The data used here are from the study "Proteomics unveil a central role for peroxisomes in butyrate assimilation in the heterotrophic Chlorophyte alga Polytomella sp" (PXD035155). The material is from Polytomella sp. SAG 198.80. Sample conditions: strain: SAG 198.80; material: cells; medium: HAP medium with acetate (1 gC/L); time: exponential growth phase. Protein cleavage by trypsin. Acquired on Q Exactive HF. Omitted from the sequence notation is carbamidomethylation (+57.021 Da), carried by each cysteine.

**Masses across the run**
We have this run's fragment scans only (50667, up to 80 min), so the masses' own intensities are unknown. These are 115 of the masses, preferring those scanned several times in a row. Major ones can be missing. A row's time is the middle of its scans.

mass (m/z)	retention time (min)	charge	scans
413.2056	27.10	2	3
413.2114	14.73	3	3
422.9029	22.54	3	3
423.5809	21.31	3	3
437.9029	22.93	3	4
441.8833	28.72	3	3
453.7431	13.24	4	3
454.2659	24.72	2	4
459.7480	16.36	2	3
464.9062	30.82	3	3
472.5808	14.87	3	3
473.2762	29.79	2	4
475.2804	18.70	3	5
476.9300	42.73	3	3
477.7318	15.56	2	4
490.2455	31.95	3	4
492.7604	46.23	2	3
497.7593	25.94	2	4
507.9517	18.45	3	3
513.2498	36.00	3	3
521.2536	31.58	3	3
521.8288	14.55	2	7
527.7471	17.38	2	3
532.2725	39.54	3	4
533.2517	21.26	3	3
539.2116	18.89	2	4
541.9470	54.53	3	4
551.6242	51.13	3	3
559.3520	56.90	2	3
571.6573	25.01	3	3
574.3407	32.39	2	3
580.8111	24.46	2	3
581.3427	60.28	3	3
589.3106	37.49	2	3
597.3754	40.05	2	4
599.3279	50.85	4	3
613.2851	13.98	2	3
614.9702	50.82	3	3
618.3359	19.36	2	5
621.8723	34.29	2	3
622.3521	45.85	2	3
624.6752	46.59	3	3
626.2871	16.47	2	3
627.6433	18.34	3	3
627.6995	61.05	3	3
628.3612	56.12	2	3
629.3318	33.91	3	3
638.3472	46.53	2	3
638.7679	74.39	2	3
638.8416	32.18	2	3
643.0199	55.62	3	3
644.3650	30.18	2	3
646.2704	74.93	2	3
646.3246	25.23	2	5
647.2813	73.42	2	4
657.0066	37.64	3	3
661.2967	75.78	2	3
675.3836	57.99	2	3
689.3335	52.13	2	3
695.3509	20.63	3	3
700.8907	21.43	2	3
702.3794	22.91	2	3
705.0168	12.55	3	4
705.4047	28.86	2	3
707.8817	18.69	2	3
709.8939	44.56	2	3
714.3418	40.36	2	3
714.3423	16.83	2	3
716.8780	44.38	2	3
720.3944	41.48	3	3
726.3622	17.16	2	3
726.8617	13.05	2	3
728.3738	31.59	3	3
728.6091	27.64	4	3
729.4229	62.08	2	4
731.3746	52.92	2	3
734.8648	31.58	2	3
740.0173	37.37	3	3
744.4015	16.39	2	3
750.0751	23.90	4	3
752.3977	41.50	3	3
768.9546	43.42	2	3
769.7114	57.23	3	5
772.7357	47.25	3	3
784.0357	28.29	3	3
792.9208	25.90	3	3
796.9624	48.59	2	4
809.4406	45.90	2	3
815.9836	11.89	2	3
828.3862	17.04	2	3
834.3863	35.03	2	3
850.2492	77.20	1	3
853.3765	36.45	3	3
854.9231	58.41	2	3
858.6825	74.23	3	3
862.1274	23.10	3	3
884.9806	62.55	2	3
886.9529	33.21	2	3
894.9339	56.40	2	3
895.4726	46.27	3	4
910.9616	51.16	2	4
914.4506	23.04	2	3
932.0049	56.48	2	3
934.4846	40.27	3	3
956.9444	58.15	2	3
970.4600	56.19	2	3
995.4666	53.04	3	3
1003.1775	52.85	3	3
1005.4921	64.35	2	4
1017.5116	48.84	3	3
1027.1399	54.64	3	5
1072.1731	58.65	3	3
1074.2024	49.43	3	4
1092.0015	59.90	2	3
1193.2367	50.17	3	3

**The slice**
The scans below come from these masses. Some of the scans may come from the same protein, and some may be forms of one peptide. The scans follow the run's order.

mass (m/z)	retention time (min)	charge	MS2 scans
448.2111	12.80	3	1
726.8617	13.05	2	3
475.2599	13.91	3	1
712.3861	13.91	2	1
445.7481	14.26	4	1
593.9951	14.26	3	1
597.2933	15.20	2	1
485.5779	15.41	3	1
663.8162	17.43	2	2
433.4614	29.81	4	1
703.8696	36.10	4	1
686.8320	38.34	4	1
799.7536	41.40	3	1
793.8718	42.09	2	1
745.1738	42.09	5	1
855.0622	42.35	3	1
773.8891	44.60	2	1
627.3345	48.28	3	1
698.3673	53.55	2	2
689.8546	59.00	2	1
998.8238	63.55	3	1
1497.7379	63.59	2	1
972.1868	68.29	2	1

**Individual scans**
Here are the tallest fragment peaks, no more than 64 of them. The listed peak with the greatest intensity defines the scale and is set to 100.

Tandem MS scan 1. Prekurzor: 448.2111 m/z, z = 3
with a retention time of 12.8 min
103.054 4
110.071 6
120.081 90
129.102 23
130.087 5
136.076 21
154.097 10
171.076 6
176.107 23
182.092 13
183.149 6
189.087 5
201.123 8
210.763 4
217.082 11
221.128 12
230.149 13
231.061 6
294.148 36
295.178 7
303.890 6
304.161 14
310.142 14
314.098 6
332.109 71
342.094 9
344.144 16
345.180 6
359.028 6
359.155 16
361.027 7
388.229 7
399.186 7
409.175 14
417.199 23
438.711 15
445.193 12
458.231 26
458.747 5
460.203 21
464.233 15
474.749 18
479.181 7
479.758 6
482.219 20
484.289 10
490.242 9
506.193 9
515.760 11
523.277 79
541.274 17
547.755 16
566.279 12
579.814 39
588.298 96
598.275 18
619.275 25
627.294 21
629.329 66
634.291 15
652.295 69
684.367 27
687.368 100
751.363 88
Candidate peptides:
- FTDDIVKDDM(ox)K (99%)
Protein: Heat shock protein 70 (PPAR00522_LOCUS20718, A0A7S0YS78, Polytomella parva)
Interpreted peaks: y2 at 294.148; y3 at 409.175; y5 at 652.295; y6 at 751.363; y8++ at 490.242; y9++ at 547.755; y10++ at 598.275; y10+++ at 399.186; b4 at 479.181; y1-H2O at 129.102; y1-NH3 at 130.087; y2-CH4SO at 230.149; y4-CH4SO at 460.203; y4-H2O at 506.193; y5-CH4SO at 588.298; y5-H2O at 634.291; y6-CH4SO at 687.368; y10-CH4SO++ at 566.279; a2 at 221.128; internal TDD-H2O at 314.098; internal TDD at 332.109; internal DDI at 344.144; internal KDD at 359.155; internal TDDI at 445.193; imm(F) at 120.081

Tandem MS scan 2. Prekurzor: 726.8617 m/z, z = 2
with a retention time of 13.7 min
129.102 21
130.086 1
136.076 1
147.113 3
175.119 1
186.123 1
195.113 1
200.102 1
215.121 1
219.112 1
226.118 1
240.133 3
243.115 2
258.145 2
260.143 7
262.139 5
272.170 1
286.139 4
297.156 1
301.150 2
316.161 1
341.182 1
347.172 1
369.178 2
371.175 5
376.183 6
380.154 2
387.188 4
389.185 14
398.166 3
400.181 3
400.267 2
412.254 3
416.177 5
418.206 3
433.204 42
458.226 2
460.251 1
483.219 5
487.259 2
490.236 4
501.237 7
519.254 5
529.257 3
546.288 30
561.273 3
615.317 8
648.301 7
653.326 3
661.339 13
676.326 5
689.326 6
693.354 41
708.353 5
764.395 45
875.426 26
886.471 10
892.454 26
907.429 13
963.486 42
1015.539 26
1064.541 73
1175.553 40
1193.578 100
Candidate peptides:
- MKETAQAFIGNDK (99%)
Protein: Heat shock protein 70 (PPAR00522_LOCUS20718, A0A7S0YS78, Polytomella parva)
Interpreted peaks: y1 at 147.113; y2 at 262.139; y3 at 376.183; y4 at 433.204; y5 at 546.288; y6 at 693.354; y7 at 764.395; y8 at 892.454; y9 at 963.486; y10 at 1064.541; y11 at 1193.578; y12++ at 661.339; b2 at 260.143; b3 at 389.185; b4 at 490.236; b5 at 561.273; b6 at 689.326; b8 at 907.429; y1-H2O at 129.102; y1-NH3 at 130.086; y4-NH3 at 416.177; y5-NH3 at 529.257; y6-NH3 at 676.326; y8-NH3 at 875.426; b2-NH3 at 243.115; b3-H2O at 371.175; internal AQ at 200.102; internal AF at 219.112; internal KE-H2O at 240.133; internal KE at 258.145; internal TAQ at 301.150; internal QAF at 347.172; internal IGND at 400.181; internal AQAF at 418.206

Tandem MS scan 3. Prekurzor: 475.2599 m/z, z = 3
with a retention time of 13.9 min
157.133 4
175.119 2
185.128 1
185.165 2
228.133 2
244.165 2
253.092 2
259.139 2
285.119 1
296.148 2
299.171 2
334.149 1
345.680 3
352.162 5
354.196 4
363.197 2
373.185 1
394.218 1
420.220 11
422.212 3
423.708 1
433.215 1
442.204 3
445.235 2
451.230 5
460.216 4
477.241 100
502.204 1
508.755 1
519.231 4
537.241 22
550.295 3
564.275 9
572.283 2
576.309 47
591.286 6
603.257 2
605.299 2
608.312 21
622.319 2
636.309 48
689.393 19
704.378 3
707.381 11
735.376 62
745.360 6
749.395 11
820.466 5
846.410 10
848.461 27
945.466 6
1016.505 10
Candidate peptides:
- GQVHDVVLVGGSTR (99%)
Protein: Heat shock protein 70 (PPAR00522_LOCUS20718, A0A7S0YS78, Polytomella parva)
Interpreted peaks: y1 at 175.119; y3 at 363.197; y4 at 420.220; y5 at 477.241; y6 at 576.309; y7 at 689.393; b4 at 422.212; b5 at 537.241; b6 at 636.309; b7 at 735.376; b8 at 848.461; y2-NH3 at 259.139; y5-NH3 at 460.216; b5-H2O at 519.231; a4 at 394.218; a6 at 608.312; a7 at 707.381; a8 at 820.466; internal QV at 228.133; internal HD at 253.092; internal VHD at 352.162; internal VHDV at 451.230

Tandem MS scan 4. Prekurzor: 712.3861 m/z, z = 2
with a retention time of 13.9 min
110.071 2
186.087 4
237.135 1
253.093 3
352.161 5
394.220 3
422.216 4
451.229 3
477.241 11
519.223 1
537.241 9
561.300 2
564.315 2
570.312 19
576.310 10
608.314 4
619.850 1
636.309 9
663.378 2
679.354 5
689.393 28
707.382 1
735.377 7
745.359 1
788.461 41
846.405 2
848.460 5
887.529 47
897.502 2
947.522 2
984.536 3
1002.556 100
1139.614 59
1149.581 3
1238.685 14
The same neutral mass as scan 3, in a different charge state and at about the same time. Recurring here: scan 3's b4, b5, b6, b7, b8, y5, y6 and y7.
Candidate peptides:
- GQVHDVVLVGGSTR (99%)
Protein: Heat shock protein 70 (PPAR00522_LOCUS20718, A0A7S0YS78, Polytomella parva)
Interpreted peaks: y5 at 477.241; y6 at 576.310; y7 at 689.393; y8 at 788.461; y9 at 887.529; y10 at 1002.556; y11 at 1139.614; y11++ at 570.312; y12 at 1238.685; y12++ at 619.850; b2 at 186.087; b4 at 422.216; b5 at 537.241; b6 at 636.309; b7 at 735.377; b8 at 848.460; b9 at 947.522; a4 at 394.220; a6 at 608.314; a7 at 707.382; internal VH at 237.135; internal HD at 253.093; internal VHD at 352.161; internal VHDV at 451.229; imm(H) at 110.071

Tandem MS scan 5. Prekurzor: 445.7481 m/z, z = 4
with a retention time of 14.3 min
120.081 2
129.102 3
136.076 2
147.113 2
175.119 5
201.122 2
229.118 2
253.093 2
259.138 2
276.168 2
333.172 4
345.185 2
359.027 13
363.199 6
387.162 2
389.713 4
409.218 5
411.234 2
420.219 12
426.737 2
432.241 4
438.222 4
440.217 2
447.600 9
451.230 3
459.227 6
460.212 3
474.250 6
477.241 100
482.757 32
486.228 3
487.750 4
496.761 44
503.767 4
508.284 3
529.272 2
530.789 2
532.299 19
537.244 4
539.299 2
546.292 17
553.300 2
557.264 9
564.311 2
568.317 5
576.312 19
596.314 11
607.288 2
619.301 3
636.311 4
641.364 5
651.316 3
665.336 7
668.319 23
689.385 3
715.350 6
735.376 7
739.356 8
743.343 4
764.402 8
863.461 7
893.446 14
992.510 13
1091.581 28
Compared with scan 3, the neutral mass is about 356.21 Da heavier. Shared peaks include that scan's y1, y3, y4, y5, y6 and y7. Shifted by that mass: that scan's b5 to 893.446 (b8 here), b6 to 992.510 (b9 here), b7 to 1091.581 (b10 here).
Candidate peptides:
- LDKGQVHDVVLVGGSTR (99%)
Protein: Heat shock protein 70 (PPAR00522_LOCUS20718, A0A7S0YS78, Polytomella parva)
Interpreted peaks: y1 at 175.119; y2 at 276.168; y3 at 363.199; y4 at 420.219; y5 at 477.241; y6 at 576.312; y7 at 689.385; b2 at 229.118; b6 at 641.364; b7++ at 389.713; b8 at 893.446; b9 at 992.510; b9++ at 496.761; b10 at 1091.581; b10++ at 546.292; y2-NH3 at 259.138; y3-H2O at 345.185; y5-H2O at 459.227; y5-NH3 at 460.212; b8-H2O++ at 438.222; b9-H2O++ at 487.750; a2 at 201.122; internal HD at 253.093; internal VHDV at 451.230
Probably co-isolated: RDPNLACVAYR, 3+, precursor 445.56. Ions: y3 at 409.218; y4 at 508.284; b5 at 596.314; y5 at 668.319; y6 at 739.356

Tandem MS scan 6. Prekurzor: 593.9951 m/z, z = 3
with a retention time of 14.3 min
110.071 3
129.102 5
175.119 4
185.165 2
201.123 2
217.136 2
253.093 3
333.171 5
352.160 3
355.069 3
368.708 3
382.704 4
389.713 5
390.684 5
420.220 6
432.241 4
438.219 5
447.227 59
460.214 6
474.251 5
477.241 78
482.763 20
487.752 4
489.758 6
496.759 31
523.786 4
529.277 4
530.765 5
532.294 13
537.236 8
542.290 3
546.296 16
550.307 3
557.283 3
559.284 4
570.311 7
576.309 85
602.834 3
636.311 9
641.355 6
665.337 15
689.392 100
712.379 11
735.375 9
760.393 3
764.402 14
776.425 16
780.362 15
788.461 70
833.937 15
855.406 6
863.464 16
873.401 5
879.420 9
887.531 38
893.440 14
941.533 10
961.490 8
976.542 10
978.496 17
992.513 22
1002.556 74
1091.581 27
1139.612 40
The same neutral mass as scan 5, at another charge and at about the same time. The peaks in common include that scan's b9++, b10, b10++, y1, y4, y5, y6 and y7.
Candidate peptides:
- LDKGQVHDVVLVGGSTR (99%)
Protein: Heat shock protein 70 (PPAR00522_LOCUS20718, A0A7S0YS78, Polytomella parva)
Interpreted peaks: y1 at 175.119; y4 at 420.220; y5 at 477.241; y6 at 576.309; y7 at 689.392; y8 at 788.461; y9 at 887.531; y10 at 1002.556; y11 at 1139.612; y11++ at 570.311; y14++ at 712.379; y15++ at 776.425; y16++ at 833.937; b5 at 542.290; b6 at 641.355; b7++ at 389.713; b8 at 893.440; b8++ at 447.227; b9 at 992.513; b9++ at 496.759; b10 at 1091.581; b10++ at 546.296; b11++ at 602.834; y5-NH3 at 460.214; y6-NH3 at 559.284; b8-H2O++ at 438.219; b9-H2O++ at 487.752; a2 at 201.123; internal HD at 253.093; internal VHD at 352.160; imm(H) at 110.071

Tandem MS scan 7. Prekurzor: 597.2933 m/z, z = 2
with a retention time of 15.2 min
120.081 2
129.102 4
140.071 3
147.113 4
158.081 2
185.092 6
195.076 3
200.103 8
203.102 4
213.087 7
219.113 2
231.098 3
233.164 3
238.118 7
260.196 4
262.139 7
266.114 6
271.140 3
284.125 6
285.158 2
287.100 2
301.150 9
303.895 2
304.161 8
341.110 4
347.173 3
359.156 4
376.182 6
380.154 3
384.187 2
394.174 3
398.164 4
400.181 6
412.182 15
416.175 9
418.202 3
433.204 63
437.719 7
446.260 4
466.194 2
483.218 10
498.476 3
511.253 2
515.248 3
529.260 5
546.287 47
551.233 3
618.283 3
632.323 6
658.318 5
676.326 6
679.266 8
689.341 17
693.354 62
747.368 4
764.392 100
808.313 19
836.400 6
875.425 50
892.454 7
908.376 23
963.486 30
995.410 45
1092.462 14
Relative to scan 2, the neutral mass is about 259.14 Da lighter. Recurring here: scan 2's y2, y3, y4, y5, y6, y7, y8 and y9. Moved by the same mass: that scan's b4 to 231.098 (b2 here).
Candidate peptides:
- ETAQAFIGNDK (99%)
Protein: Heat shock protein 70 (PPAR00522_LOCUS20718, A0A7S0YS78, Polytomella parva)
Interpreted peaks: y1 at 147.113; y2 at 262.139; y3 at 376.182; y4 at 433.204; y5 at 546.287; y6 at 693.354; y7 at 764.392; y8 at 892.454; y9 at 963.486; b2 at 231.098; y1-H2O at 129.102; y3-NH3 at 359.156; y4-NH3 at 416.175; y5-NH3 at 529.260; y6-NH3 at 676.326; y7-NH3 at 747.368; y8-NH3 at 875.425; y8-H2O++ at 437.719; b2-H2O at 213.087; b3-H2O at 284.125; b4-H2O at 412.182; b5-H2O at 483.218; a2 at 203.102; internal AQ at 200.103; internal AF at 219.113; internal AQA at 271.140; internal IGN at 285.158; internal GND at 287.100; internal TAQ at 301.150; internal QAF at 347.173; internal IGND at 400.181; imm(F) at 120.081

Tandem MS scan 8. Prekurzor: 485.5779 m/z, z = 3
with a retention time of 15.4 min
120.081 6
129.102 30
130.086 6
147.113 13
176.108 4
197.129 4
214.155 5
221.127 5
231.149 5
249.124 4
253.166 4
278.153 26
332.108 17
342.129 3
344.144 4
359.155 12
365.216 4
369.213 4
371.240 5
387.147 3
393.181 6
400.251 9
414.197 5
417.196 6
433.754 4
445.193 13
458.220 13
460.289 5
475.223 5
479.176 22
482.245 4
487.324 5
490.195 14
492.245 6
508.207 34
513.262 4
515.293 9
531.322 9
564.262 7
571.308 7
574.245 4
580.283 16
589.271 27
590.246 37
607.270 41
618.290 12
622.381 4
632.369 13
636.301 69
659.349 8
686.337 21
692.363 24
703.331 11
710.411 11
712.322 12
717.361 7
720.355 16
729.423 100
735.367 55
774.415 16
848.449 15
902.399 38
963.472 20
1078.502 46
Candidate peptides:
- KFTDDIVKDDMK (99%)
Protein: Heat shock protein 70 (PPAR00522_LOCUS20718, A0A7S0YS78, Polytomella parva)
Interpreted peaks: y1 at 147.113; y2 at 278.153; y3 at 393.181; y4 at 508.207; y5 at 636.301; y6 at 735.367; y7 at 848.449; y8 at 963.472; y8++ at 482.245; y9 at 1078.502; b4 at 492.245; b5 at 607.270; b6 at 720.355; y1-H2O at 129.102; y1-NH3 at 130.086; y4-H2O at 490.195; y5-H2O at 618.290; y6-H2O at 717.361; b4-NH3 at 475.223; b5-NH3 at 590.246; b6-NH3 at 703.331; b10-H2O++ at 580.283; a6 at 692.363; internal FT-CO at 221.127; internal FT at 249.124; internal TDD at 332.108; internal DDI at 344.144; internal KDD at 359.155; internal TDDI at 445.193; internal VKDD at 458.220; internal FTDD at 479.176; imm(F) at 120.081

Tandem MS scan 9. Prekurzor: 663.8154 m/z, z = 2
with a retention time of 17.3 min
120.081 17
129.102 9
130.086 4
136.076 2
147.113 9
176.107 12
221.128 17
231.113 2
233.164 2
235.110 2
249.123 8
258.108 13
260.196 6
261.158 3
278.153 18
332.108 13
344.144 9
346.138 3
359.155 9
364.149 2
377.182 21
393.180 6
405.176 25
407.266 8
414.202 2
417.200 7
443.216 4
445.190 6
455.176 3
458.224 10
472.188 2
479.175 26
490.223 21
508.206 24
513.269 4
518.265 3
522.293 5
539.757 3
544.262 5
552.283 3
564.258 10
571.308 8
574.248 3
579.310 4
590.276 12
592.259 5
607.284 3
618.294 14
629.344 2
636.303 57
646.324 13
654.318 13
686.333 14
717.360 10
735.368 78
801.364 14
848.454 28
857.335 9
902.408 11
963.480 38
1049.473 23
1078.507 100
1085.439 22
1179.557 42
Compared with scan 1, the neutral mass is about 16.00 Da lighter. The peaks in common include scan 1's b4. Moved by the same mass, divided by the ion's charge: scan 1's y2 to 278.153, y3 to 393.180, y5 to 636.303, y6 to 735.368, y9++ to 539.757.
Candidate peptides:
- FTDDIVKDDMK (99%)
Protein: Heat shock protein 70 (PPAR00522_LOCUS20718, A0A7S0YS78, Polytomella parva)
Interpreted peaks: y1 at 147.113; y2 at 278.153; y3 at 393.180; y4 at 508.206; y5 at 636.303; y6 at 735.368; y7 at 848.454; y8 at 963.480; y9 at 1078.507; y9++ at 539.757; y10 at 1179.557; y10++ at 590.276; b2 at 249.123; b3 at 364.149; b4 at 479.175; b5 at 592.259; b9 at 1049.473; y1-H2O at 129.102; y1-NH3 at 130.086; y5-H2O at 618.294; y6-H2O at 717.360; b2-H2O at 231.113; b3-H2O at 346.138; b5-H2O at 574.248; a2 at 221.128; internal TDD at 332.108; internal DDI at 344.144; internal KDD at 359.155; internal DDIV at 443.216; internal TDDI at 445.190; internal VKDD at 458.224; imm(F) at 120.081

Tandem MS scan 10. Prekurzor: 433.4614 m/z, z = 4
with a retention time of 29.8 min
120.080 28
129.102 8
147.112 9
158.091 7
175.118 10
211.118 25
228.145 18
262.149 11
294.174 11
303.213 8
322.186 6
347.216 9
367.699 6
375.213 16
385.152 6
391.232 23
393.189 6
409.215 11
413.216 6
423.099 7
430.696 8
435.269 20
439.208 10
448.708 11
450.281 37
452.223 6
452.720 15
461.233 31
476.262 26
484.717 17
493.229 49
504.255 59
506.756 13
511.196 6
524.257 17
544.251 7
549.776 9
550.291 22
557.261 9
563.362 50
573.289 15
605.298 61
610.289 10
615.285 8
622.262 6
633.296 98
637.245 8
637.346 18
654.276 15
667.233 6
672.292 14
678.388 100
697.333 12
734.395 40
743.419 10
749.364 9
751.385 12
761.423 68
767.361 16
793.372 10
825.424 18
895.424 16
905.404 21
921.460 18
Candidate peptides:
- ARFEELCM(ox)DLFRK (99%)
Protein: Heat shock protein 70 (PPAR00522_LOCUS20718, A0A7S0YS78, Polytomella parva)
Interpreted peaks: y1 at 147.112; y2 at 303.213; y3 at 450.281; y4 at 563.362; y5 at 678.388; y6 at 825.424; y6++ at 413.216; y7++ at 493.229; y8++ at 549.776; b2 at 228.145; b3 at 375.213; b4 at 504.255; b5 at 633.296; y1-H2O at 129.102; y6-CH4SO at 761.423; y7-CH4SO at 921.460; y7-CH4SO++ at 461.233; y7-NH3++ at 484.717; b2-NH3 at 211.118; b5-H2O at 615.285; a3 at 347.216; a4 at 476.262; a5 at 605.298; internal CM(ox)D at 423.099; imm(F) at 120.080

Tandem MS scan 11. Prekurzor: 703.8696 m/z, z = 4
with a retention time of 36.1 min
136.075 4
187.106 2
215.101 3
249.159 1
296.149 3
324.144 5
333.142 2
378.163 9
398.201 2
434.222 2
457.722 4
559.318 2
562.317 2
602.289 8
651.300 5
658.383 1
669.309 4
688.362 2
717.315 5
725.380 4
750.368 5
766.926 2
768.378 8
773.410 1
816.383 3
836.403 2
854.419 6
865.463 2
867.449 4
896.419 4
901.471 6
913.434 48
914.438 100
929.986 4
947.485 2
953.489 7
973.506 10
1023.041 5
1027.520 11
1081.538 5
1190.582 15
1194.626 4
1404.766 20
Candidate peptides:
- HWPFTVVSGPGDKPLIQVEYKGETK (99%)
Protein: Heat shock protein 70 (PPAR00522_LOCUS20718, A0A7S0YS78, Polytomella parva)
Interpreted peaks: y4 at 434.222; y5 at 562.317; y6 at 725.380; y7 at 854.419; y8 at 953.489; y9 at 1081.538; y10 at 1194.626; y12 at 1404.766; y13++ at 766.926; y16++ at 901.471; y17++ at 929.986; y18++ at 973.506; y19++ at 1023.041; b2 at 324.144; b5 at 669.309; b6 at 768.378; b7 at 867.449; y7-H2O at 836.403; b5-H2O at 651.300; b6-H2O at 750.368; a2 at 296.149; internal PGDK at 398.201; imm(Y) at 136.075
Probably co-isolated: DVYIPVDYYTR, 2+, precursor 702.34. Ions: b2 at 215.101; b3 at 378.163; y4 at 602.289; y5 at 717.315; y6 at 816.383; y7 at 913.434

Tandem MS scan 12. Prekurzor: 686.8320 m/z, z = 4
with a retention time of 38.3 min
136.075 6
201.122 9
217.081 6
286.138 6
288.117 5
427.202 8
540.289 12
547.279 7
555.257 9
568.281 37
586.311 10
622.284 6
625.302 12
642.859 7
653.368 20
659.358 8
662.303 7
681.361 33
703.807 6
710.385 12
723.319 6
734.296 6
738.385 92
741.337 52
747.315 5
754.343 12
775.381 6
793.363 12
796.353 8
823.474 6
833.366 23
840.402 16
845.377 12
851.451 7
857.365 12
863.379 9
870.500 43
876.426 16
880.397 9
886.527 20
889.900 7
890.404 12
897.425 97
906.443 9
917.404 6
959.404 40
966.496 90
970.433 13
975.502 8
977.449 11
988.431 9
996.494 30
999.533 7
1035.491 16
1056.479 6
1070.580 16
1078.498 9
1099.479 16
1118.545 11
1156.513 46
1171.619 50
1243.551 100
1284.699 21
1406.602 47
Candidate peptides:
- GRDAPAIGIDLGTTYSCVGVWQHDR (99%)
Protein: Heat shock protein 70 (PPAR00522_LOCUS20718, A0A7S0YS78, Polytomella parva)
Interpreted peaks: y3 at 427.202; y4 at 555.257; y5 at 741.337; y6 at 840.402; y7 at 897.425; y8 at 996.494; y9 at 1156.513; y10 at 1243.551; y10++ at 622.284; y11 at 1406.602; y11++ at 703.807; y12++ at 754.343; y14++ at 833.366; y15++ at 889.900; b6 at 568.281; b7 at 681.361; b8 at 738.385; b9 at 851.451; b10 at 966.496; b11++ at 540.289; y5-H2O at 723.319; y7-NH3 at 880.397; y13-NH3++ at 796.353; a7 at 653.368; a8 at 710.385; a9 at 823.474; internal GID at 286.138; imm(Y) at 136.075; y15++ M+1 at 890.404

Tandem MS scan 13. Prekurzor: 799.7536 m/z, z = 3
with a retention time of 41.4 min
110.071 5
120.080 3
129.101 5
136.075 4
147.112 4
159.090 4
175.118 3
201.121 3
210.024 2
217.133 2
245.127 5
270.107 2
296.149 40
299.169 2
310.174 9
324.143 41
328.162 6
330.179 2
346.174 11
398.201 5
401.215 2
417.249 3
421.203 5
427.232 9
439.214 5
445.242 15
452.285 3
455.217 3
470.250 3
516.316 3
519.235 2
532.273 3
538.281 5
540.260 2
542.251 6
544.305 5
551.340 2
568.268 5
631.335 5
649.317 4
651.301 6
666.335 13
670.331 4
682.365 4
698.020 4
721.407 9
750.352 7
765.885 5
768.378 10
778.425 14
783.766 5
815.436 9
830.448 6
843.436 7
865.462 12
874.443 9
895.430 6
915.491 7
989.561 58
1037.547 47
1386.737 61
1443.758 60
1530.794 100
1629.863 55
Against scan 11, the neutral mass is about 415.21 Da lighter. The peaks in common include scan 11's b2 and b6. Moved by the same mass: scan 11's y5 to 147.112 (y1 here), y6 to 310.174 (y2 here), y7 to 439.214 (y3 here), y8 to 538.281 (y4 here), y9 to 666.335 (y5 here).
Candidate peptides:
- HWPFTVVSGPGDKPLIQVEYK (99%)
Protein: Heat shock protein 70 (PPAR00522_LOCUS20718, A0A7S0YS78, Polytomella parva)
Interpreted peaks: y1 at 147.112; y2 at 310.174; y3 at 439.214; y4 at 538.281; y5 at 666.335; y8 at 989.561; y12 at 1386.737; y13 at 1443.758; y14 at 1530.794; y15 at 1629.863; y15++ at 815.436; y17++ at 915.491; y19++ at 1037.547; b2 at 324.143; b3 at 421.203; b4 at 568.268; b6 at 768.378; y1-H2O at 129.101; y5-NH3 at 649.317; b5-H2O at 651.301; b6-H2O at 750.352; a2 at 296.149; internal TV at 201.121; internal PF-CO at 217.133; internal PF at 245.127; internal PGD at 270.107; internal PFT-H2O at 328.162; internal PFT at 346.174; internal PGDK at 398.201; internal PFTV at 445.242; internal PLIQ at 452.285; internal PFTVV at 544.305; internal PFTVVS at 631.335; imm(H) at 110.071; imm(F) at 120.080; imm(Y) at 136.075; imm(W) at 159.090

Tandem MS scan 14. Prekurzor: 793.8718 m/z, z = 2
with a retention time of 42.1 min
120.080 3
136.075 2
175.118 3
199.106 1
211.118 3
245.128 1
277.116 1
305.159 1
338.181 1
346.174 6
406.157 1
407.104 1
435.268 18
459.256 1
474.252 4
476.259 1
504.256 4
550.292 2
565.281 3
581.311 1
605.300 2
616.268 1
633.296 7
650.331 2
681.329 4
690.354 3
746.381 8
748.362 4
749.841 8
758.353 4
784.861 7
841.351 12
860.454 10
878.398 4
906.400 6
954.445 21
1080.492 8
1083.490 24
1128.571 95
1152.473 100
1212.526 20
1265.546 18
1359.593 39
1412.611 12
Compared with scan 10, the neutral mass is about 144.09 Da lighter. Recurring here: scan 10's b4 and b5. Moved by the same mass: that scan's y6 to 681.329 (y5 here).
Candidate peptides:
- ARFEELCMDLFR (99%)
Protein: Heat shock protein 70 (PPAR00522_LOCUS20718, A0A7S0YS78, Polytomella parva)
Interpreted peaks: y1 at 175.118; y3 at 435.268; y4 at 550.292; y5 at 681.329; y6 at 841.351; y7 at 954.445; y8 at 1083.490; y9 at 1212.526; y10 at 1359.593; y11++ at 758.353; b4 at 504.256; b5 at 633.296; b6 at 746.381; b7 at 906.400; b9 at 1152.473; b10 at 1265.546; b11 at 1412.611; y2-NH3 at 305.159; y11-NH3++ at 749.841; b2-NH3 at 211.118; b5-NH3 at 616.268; a4 at 476.259; a5 at 605.300; precursor-H2O++ at 784.861; internal FE at 277.116; internal FEE at 406.157; internal CMD at 407.104; imm(F) at 120.080

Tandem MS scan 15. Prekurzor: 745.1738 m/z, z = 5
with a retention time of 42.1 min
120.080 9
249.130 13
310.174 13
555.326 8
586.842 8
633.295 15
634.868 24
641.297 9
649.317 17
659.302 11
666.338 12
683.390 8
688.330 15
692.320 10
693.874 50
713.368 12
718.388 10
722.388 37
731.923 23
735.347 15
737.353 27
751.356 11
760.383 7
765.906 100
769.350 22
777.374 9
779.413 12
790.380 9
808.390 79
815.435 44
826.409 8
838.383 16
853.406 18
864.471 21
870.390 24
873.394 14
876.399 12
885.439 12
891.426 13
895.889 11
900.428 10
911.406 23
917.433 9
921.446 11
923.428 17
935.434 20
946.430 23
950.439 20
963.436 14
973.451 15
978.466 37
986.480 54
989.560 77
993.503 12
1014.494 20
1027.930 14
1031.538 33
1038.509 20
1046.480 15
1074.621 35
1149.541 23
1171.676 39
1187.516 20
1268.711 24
Candidate peptides:
- FTDDIVKDDM(ox)KHWPFTVVSGPGDKPLIQVEYK isolated at M+1 (70%)
- FTDDIVKDDMKHW(ox)PFTVVSGPGDKPLIQVEYK isolated at M+1 (15%)
Protein: Heat shock protein 70 (PPAR00522_LOCUS20718, A0A7S0YS78, Polytomella parva)
Interpreted peaks, taking the likeliest candidate: y2 at 310.174; y5 at 666.338; y6 at 779.413; y8 at 989.560; y12++ at 693.874; y13++ at 722.388; y14++ at 765.906; y15++ at 815.435; b15++ at 946.430; b17++ at 1046.480; y5-NH3 at 649.317; imm(F) at 120.080

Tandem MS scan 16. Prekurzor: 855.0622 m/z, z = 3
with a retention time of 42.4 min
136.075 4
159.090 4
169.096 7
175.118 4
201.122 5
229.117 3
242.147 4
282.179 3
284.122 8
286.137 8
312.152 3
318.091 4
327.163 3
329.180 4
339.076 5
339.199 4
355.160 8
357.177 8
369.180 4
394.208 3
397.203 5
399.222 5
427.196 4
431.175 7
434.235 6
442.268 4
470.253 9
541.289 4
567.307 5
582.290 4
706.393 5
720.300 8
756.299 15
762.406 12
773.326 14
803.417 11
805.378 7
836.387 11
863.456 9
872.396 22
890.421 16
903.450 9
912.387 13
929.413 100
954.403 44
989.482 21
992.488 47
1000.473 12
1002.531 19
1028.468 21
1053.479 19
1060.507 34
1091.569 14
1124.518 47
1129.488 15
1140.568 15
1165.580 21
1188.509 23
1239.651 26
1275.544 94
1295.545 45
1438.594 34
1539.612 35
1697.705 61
Candidate peptides:
- DAPAIGIDLGTTYSCVGVW(diox)QHDR (40%)
Protein: Heat shock protein 70 (PPAR00522_LOCUS20718, A0A7S0YS78, Polytomella parva), if the peptide is right
Interpreted peaks: y1 at 175.118; y3 at 427.196; y5 at 773.326; y6 at 872.396; y7 at 929.413; y8 at 1028.468; y9 at 1188.509; y10 at 1275.544; y11 at 1438.594; y14 at 1697.705; b3 at 284.122; b4 at 355.160; y5-NH3 at 756.299; y7-NH3 at 912.387; y16-H2O++ at 954.403; a4 at 327.163; internal AP at 169.096; internal ID-CO at 201.122; internal ID at 229.117; internal AIG at 242.147; internal PAI at 282.179; internal GID at 286.137; internal PAIG at 339.199; internal IGID at 399.222; internal PAIGID at 567.307; imm(Y) at 136.075; imm(W) at 159.090

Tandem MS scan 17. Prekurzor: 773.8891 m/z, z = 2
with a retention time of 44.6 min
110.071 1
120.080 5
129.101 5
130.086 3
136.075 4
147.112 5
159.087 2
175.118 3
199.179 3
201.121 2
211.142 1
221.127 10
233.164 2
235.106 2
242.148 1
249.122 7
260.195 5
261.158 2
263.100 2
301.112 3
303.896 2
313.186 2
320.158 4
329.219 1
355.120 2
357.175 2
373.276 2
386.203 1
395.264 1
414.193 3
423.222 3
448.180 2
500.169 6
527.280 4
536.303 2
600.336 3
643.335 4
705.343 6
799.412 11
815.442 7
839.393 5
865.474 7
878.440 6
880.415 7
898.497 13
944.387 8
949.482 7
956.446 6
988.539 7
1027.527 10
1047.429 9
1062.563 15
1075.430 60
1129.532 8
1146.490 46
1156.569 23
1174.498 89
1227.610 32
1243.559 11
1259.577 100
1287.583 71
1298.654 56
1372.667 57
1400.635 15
Candidate peptides:
- TFAAEEVSSMVLIK and a sodium ion in place of a proton (+21.982 Da), position not fixed by the fragments (90%)
Protein: Heat shock protein 70 (PPAR00522_LOCUS20718, A0A7S0YS78, Polytomella parva)
Interpreted peaks: y1 at 147.112; y2 at 260.195; y3 at 373.276; y11 at 1227.610; y12 at 1298.654; b2 at 249.122; b3 at 320.158; b9 at 944.387; b10 at 1075.430; b11 at 1174.498; b12 at 1287.583; y1-H2O at 129.101; y1-NH3 at 130.086; a2 at 221.127; a10 at 1047.429; imm(F) at 120.080

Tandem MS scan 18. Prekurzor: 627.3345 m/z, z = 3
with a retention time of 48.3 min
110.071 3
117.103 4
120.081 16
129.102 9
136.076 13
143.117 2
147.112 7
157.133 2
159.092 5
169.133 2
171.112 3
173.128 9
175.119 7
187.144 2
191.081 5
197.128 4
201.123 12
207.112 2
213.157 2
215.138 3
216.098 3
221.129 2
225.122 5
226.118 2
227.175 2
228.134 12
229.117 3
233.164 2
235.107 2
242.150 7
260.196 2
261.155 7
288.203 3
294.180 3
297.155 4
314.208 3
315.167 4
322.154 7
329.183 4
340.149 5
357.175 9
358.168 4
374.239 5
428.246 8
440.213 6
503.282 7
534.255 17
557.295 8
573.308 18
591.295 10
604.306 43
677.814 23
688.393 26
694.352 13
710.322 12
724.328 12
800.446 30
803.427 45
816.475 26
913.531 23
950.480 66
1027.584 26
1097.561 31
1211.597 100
Candidate peptides:
- VQSLLQDFFNGKELNK (99%)
Protein: Heat shock protein 70 (PPAR00522_LOCUS20718, A0A7S0YS78, Polytomella parva)
Interpreted peaks: y1 at 147.112; y2 at 261.155; y3 at 374.239; y4 at 503.282; y6 at 688.393; y10 at 1211.597; b2 at 228.134; b3 at 315.167; b4 at 428.246; y1-H2O at 129.102; b3-H2O at 297.155; internal SLL at 314.208; internal QSL at 329.183; internal LQD at 357.175; imm(F) at 120.081

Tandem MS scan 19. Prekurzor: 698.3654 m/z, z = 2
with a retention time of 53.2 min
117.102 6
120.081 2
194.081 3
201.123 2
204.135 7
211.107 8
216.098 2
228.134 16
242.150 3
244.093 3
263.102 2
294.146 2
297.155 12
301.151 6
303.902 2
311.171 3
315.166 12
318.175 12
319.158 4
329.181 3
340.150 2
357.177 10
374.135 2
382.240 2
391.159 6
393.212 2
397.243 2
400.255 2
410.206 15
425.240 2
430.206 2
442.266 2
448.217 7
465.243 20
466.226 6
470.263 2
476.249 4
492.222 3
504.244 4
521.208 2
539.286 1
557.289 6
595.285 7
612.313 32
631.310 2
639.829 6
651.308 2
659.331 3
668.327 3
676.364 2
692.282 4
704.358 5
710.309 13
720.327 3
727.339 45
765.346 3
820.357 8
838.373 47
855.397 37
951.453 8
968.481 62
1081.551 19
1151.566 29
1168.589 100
Compared with scan 18, the neutral mass is about 484.27 Da lighter. Recurring here: scan 18's b2 and b3. Shifted by that mass: scan 18's y10 to 727.339 (y6 here).
Candidate peptides:
- VQSLLQDFFNGK (99%)
Protein: Heat shock protein 70 (PPAR00522_LOCUS20718, A0A7S0YS78, Polytomella parva)
Interpreted peaks: y2 at 204.135; y3 at 318.175; y4 at 465.243; y5 at 612.313; y6 at 727.339; y7 at 855.397; y8 at 968.481; y9 at 1081.551; y10 at 1168.589; b2 at 228.134; b3 at 315.166; y3-NH3 at 301.151; y4-NH3 at 448.217; y5-NH3 at 595.285; y6-NH3 at 710.309; y7-NH3 at 838.373; y8-NH3 at 951.453; y10-NH3 at 1151.566; y11-H2O++ at 639.829; b2-NH3 at 211.107; b3-H2O at 297.155; internal SL at 201.123; internal QS at 216.098; internal LQ at 242.150; internal QD at 244.093; internal DF at 263.102; internal QSL-H2O at 311.171; internal QSL at 329.181; internal LQD at 357.177; internal QDF at 391.159; internal QSLL at 442.266; internal LLQD at 470.263; internal LQDF at 504.244; imm(F) at 120.081

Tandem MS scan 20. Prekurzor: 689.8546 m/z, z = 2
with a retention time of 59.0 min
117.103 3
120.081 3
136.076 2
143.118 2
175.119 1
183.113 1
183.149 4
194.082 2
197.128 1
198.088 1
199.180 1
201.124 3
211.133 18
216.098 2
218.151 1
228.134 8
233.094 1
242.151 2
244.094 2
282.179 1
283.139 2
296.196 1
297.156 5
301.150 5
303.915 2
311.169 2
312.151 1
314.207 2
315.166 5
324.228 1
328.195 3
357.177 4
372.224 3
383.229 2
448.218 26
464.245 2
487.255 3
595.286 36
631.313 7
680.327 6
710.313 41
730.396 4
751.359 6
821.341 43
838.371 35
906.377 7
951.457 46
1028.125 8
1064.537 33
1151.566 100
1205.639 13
Compared with scan 19, the neutral mass is about 17.02 Da lighter. Recurring here: scan 19's b2 and b3. Moved by the same mass: that scan's y3 to 301.150, y4 to 448.218, y5 to 595.286, y6 to 710.313, y7 to 838.371.
Candidate peptides:
- VQSLLQDFFN(-nh3)GK (75%)
Protein: Heat shock protein 70 (PPAR00522_LOCUS20718, A0A7S0YS78, Polytomella parva), if the peptide is right
Interpreted peaks: y3 at 301.150; y4 at 448.218; y5 at 595.286; y6 at 710.313; y7 at 838.371; y8 at 951.457; y9 at 1064.537; y10 at 1151.566; b2 at 228.134; b3 at 315.166; y3-H2O at 283.139; y7-NH3 at 821.341; y11-H2O++ at 631.313; b3-H2O at 297.156; internal SL-H2O at 183.113; internal QS-H2O at 198.088; internal SL at 201.124; internal QS at 216.098; internal LQ at 242.151; internal QD at 244.094; internal SLL-H2O at 296.196; internal SLL at 314.207; internal LQD at 357.177; imm(F) at 120.081

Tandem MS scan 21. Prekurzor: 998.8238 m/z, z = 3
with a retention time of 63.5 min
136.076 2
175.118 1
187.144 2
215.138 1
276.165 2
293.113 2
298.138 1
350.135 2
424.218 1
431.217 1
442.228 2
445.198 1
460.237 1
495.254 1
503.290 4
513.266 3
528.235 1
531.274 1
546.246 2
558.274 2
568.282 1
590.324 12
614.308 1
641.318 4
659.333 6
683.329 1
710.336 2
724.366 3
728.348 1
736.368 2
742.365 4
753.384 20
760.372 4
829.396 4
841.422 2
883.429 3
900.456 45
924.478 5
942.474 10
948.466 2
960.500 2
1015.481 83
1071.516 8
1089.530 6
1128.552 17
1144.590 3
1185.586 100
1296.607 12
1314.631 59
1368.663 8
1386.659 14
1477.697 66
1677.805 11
Candidate peptides:
- TLSSAAQTSIELDSLYEGIDFYSNITR (99%)
Protein: Heat shock protein 70 (PPAR00522_LOCUS20718, A0A7S0YS78, Polytomella parva)
Interpreted peaks: y1 at 175.118; y2 at 276.165; y4 at 503.290; y5 at 590.324; y6 at 753.384; y7 at 900.456; y8 at 1015.481; y9 at 1128.552; y10 at 1185.586; y11 at 1314.631; y12 at 1477.697; y14 at 1677.805; b2 at 215.138; b5 at 460.237; b6 at 531.274; b7 at 659.333; b8 at 760.372; b10 at 960.500; b11 at 1089.530; y6-NH3 at 736.368; y7-NH3 at 883.429; y11-H2O at 1296.607; b5-H2O at 442.228; b6-H2O at 513.266; b7-H2O at 641.318; b8-H2O at 742.365; b9-H2O at 829.396; b10-H2O at 942.474; b11-H2O at 1071.516; b14-H2O at 1386.659; a2 at 187.144; internal YE at 293.113; internal YEG at 350.135; imm(Y) at 136.076

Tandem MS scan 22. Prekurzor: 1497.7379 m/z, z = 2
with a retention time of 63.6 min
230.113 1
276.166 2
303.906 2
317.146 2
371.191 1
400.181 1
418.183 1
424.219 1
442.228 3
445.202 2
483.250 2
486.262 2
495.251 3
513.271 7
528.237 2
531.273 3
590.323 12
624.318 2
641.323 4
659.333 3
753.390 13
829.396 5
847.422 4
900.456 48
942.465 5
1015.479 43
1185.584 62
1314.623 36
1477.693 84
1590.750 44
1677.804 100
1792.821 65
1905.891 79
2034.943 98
Same neutral mass as scan 21, at another charge and at about the same time. Recurring here: scan 21's y5, y6, y7, y8, y10, y11, y12 and y14.
Candidate peptides:
- TLSSAAQTSIELDSLYEGIDFYSNITR (99%)
Protein: Heat shock protein 70 (PPAR00522_LOCUS20718, A0A7S0YS78, Polytomella parva)
Interpreted peaks: y2 at 276.166; y5 at 590.323; y6 at 753.390; y7 at 900.456; y8 at 1015.479; y10 at 1185.584; y11 at 1314.623; y12 at 1477.693; y13 at 1590.750; y14 at 1677.804; y15 at 1792.821; y16 at 1905.891; y17 at 2034.943; b6 at 531.273; b7 at 659.333; b9 at 847.422; y4-NH3 at 486.262; b4-H2O at 371.191; b5-H2O at 442.228; b6-H2O at 513.271; b7-H2O at 641.323; b9-H2O at 829.396; internal QT at 230.113; internal QTS at 317.146

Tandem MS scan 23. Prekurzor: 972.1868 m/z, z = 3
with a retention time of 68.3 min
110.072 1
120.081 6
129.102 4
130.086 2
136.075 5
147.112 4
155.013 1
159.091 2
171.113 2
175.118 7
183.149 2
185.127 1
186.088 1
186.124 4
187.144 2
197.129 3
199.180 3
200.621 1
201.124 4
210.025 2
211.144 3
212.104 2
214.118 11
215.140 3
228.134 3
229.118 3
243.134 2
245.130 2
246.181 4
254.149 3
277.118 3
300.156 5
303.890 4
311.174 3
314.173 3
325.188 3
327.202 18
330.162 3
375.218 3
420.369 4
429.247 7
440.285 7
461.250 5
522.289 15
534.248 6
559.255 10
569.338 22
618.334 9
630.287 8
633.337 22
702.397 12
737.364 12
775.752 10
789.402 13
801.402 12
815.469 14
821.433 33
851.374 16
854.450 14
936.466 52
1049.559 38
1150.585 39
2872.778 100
Candidate peptides:
- NVLIFDLGGGTFDVSLLTIDEGIFEVK isolated at M+3 (90%)
Protein: Heat shock protein 70 (PPAR00522_LOCUS20718, A0A7S0YS78, Polytomella parva)
Interpreted peaks: y1 at 147.112; y2 at 246.181; y3 at 375.218; y4 at 522.289; y7 at 821.433; y8 at 936.466; y9 at 1049.559; y10 at 1150.585; b2 at 214.118; b3 at 327.202; b4 at 440.285; b7 at 815.469; y1-H2O at 129.102; y1-NH3 at 130.086; b5-H2O at 569.338; a2 at 186.124; internal LG at 171.113; internal LT-CO at 187.144; internal LT-H2O at 197.129; internal SL at 201.124; internal LT at 215.140; internal LGG at 228.134; internal DL at 229.118; internal FE at 277.118; internal EGI at 300.156; imm(F) at 120.081

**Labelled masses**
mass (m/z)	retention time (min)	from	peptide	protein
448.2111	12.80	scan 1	FTDDIVKDDM(ox)K	Heat shock protein 70 (A0A7S0YS78)
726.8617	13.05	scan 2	MKETAQAFIGNDK	Heat shock protein 70 (A0A7S0YS78)
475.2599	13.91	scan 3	GQVHDVVLVGGSTR	Heat shock protein 70 (A0A7S0YS78)
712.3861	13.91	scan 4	GQVHDVVLVGGSTR	Heat shock protein 70 (A0A7S0YS78)
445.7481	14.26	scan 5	LDKGQVHDVVLVGGSTR	Heat shock protein 70 (A0A7S0YS78)
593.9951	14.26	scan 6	LDKGQVHDVVLVGGSTR	Heat shock protein 70 (A0A7S0YS78)
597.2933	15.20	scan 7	ETAQAFIGNDK	Heat shock protein 70 (A0A7S0YS78)
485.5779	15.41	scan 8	KFTDDIVKDDMK	Heat shock protein 70 (A0A7S0YS78)
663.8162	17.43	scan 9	FTDDIVKDDMK	Heat shock protein 70 (A0A7S0YS78)
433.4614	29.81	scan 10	ARFEELCM(ox)DLFRK	Heat shock protein 70 (A0A7S0YS78)
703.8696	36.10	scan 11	HWPFTVVSGPGDKPLIQVEYKGETK	Heat shock protein 70 (A0A7S0YS78)
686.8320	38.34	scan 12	GRDAPAIGIDLGTTYSCVGVWQHDR	Heat shock protein 70 (A0A7S0YS78)
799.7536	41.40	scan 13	HWPFTVVSGPGDKPLIQVEYK	Heat shock protein 70 (A0A7S0YS78)
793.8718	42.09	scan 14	ARFEELCMDLFR	Heat shock protein 70 (A0A7S0YS78)
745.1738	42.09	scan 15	FTDDIVKDDM(ox)KHWPFTVVSGPGDKPLIQVEYK isolated at M+1 (site uncertain)	Heat shock protein 70 (A0A7S0YS78)
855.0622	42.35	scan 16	DAPAIGIDLGTTYSCVGVW(diox)QHDR (only a guess)	Heat shock protein 70 (A0A7S0YS78), if the peptide is right
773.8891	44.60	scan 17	TFAAEEVSSMVLIK plus a sodium ion in place of a proton (+21.982 Da), site not determined	Heat shock protein 70 (A0A7S0YS78)
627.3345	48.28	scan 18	VQSLLQDFFNGKELNK	Heat shock protein 70 (A0A7S0YS78)
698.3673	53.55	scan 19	VQSLLQDFFNGK	Heat shock protein 70 (A0A7S0YS78)
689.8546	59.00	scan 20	VQSLLQDFFN(-nh3)GK (uncertain)	Heat shock protein 70 (A0A7S0YS78), if the peptide is right
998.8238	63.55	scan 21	TLSSAAQTSIELDSLYEGIDFYSNITR	Heat shock protein 70 (A0A7S0YS78)
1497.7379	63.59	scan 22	TLSSAAQTSIELDSLYEGIDFYSNITR	Heat shock protein 70 (A0A7S0YS78)
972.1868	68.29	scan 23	NVLIFDLGGGTFDVSLLTIDEGIFEVK isolated at M+3	Heat shock protein 70 (A0A7S0YS78)

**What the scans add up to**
- Scans 1, 2, 3, 4, 5, 6, 7, 8, 9, 10, 11, 12, 13, 14, 15, 17, 18, 19, 21, 22 and 23: 17 peptides of Heat shock protein 70 (PPAR00522_LOCUS20718, A0A7S0YS78, Polytomella parva). These scans cover residues 2-26, 78-141, 200-226, 279-318, 332-348 and 352-367 of its 645 residues. Scans 16 and 20 may belong here too.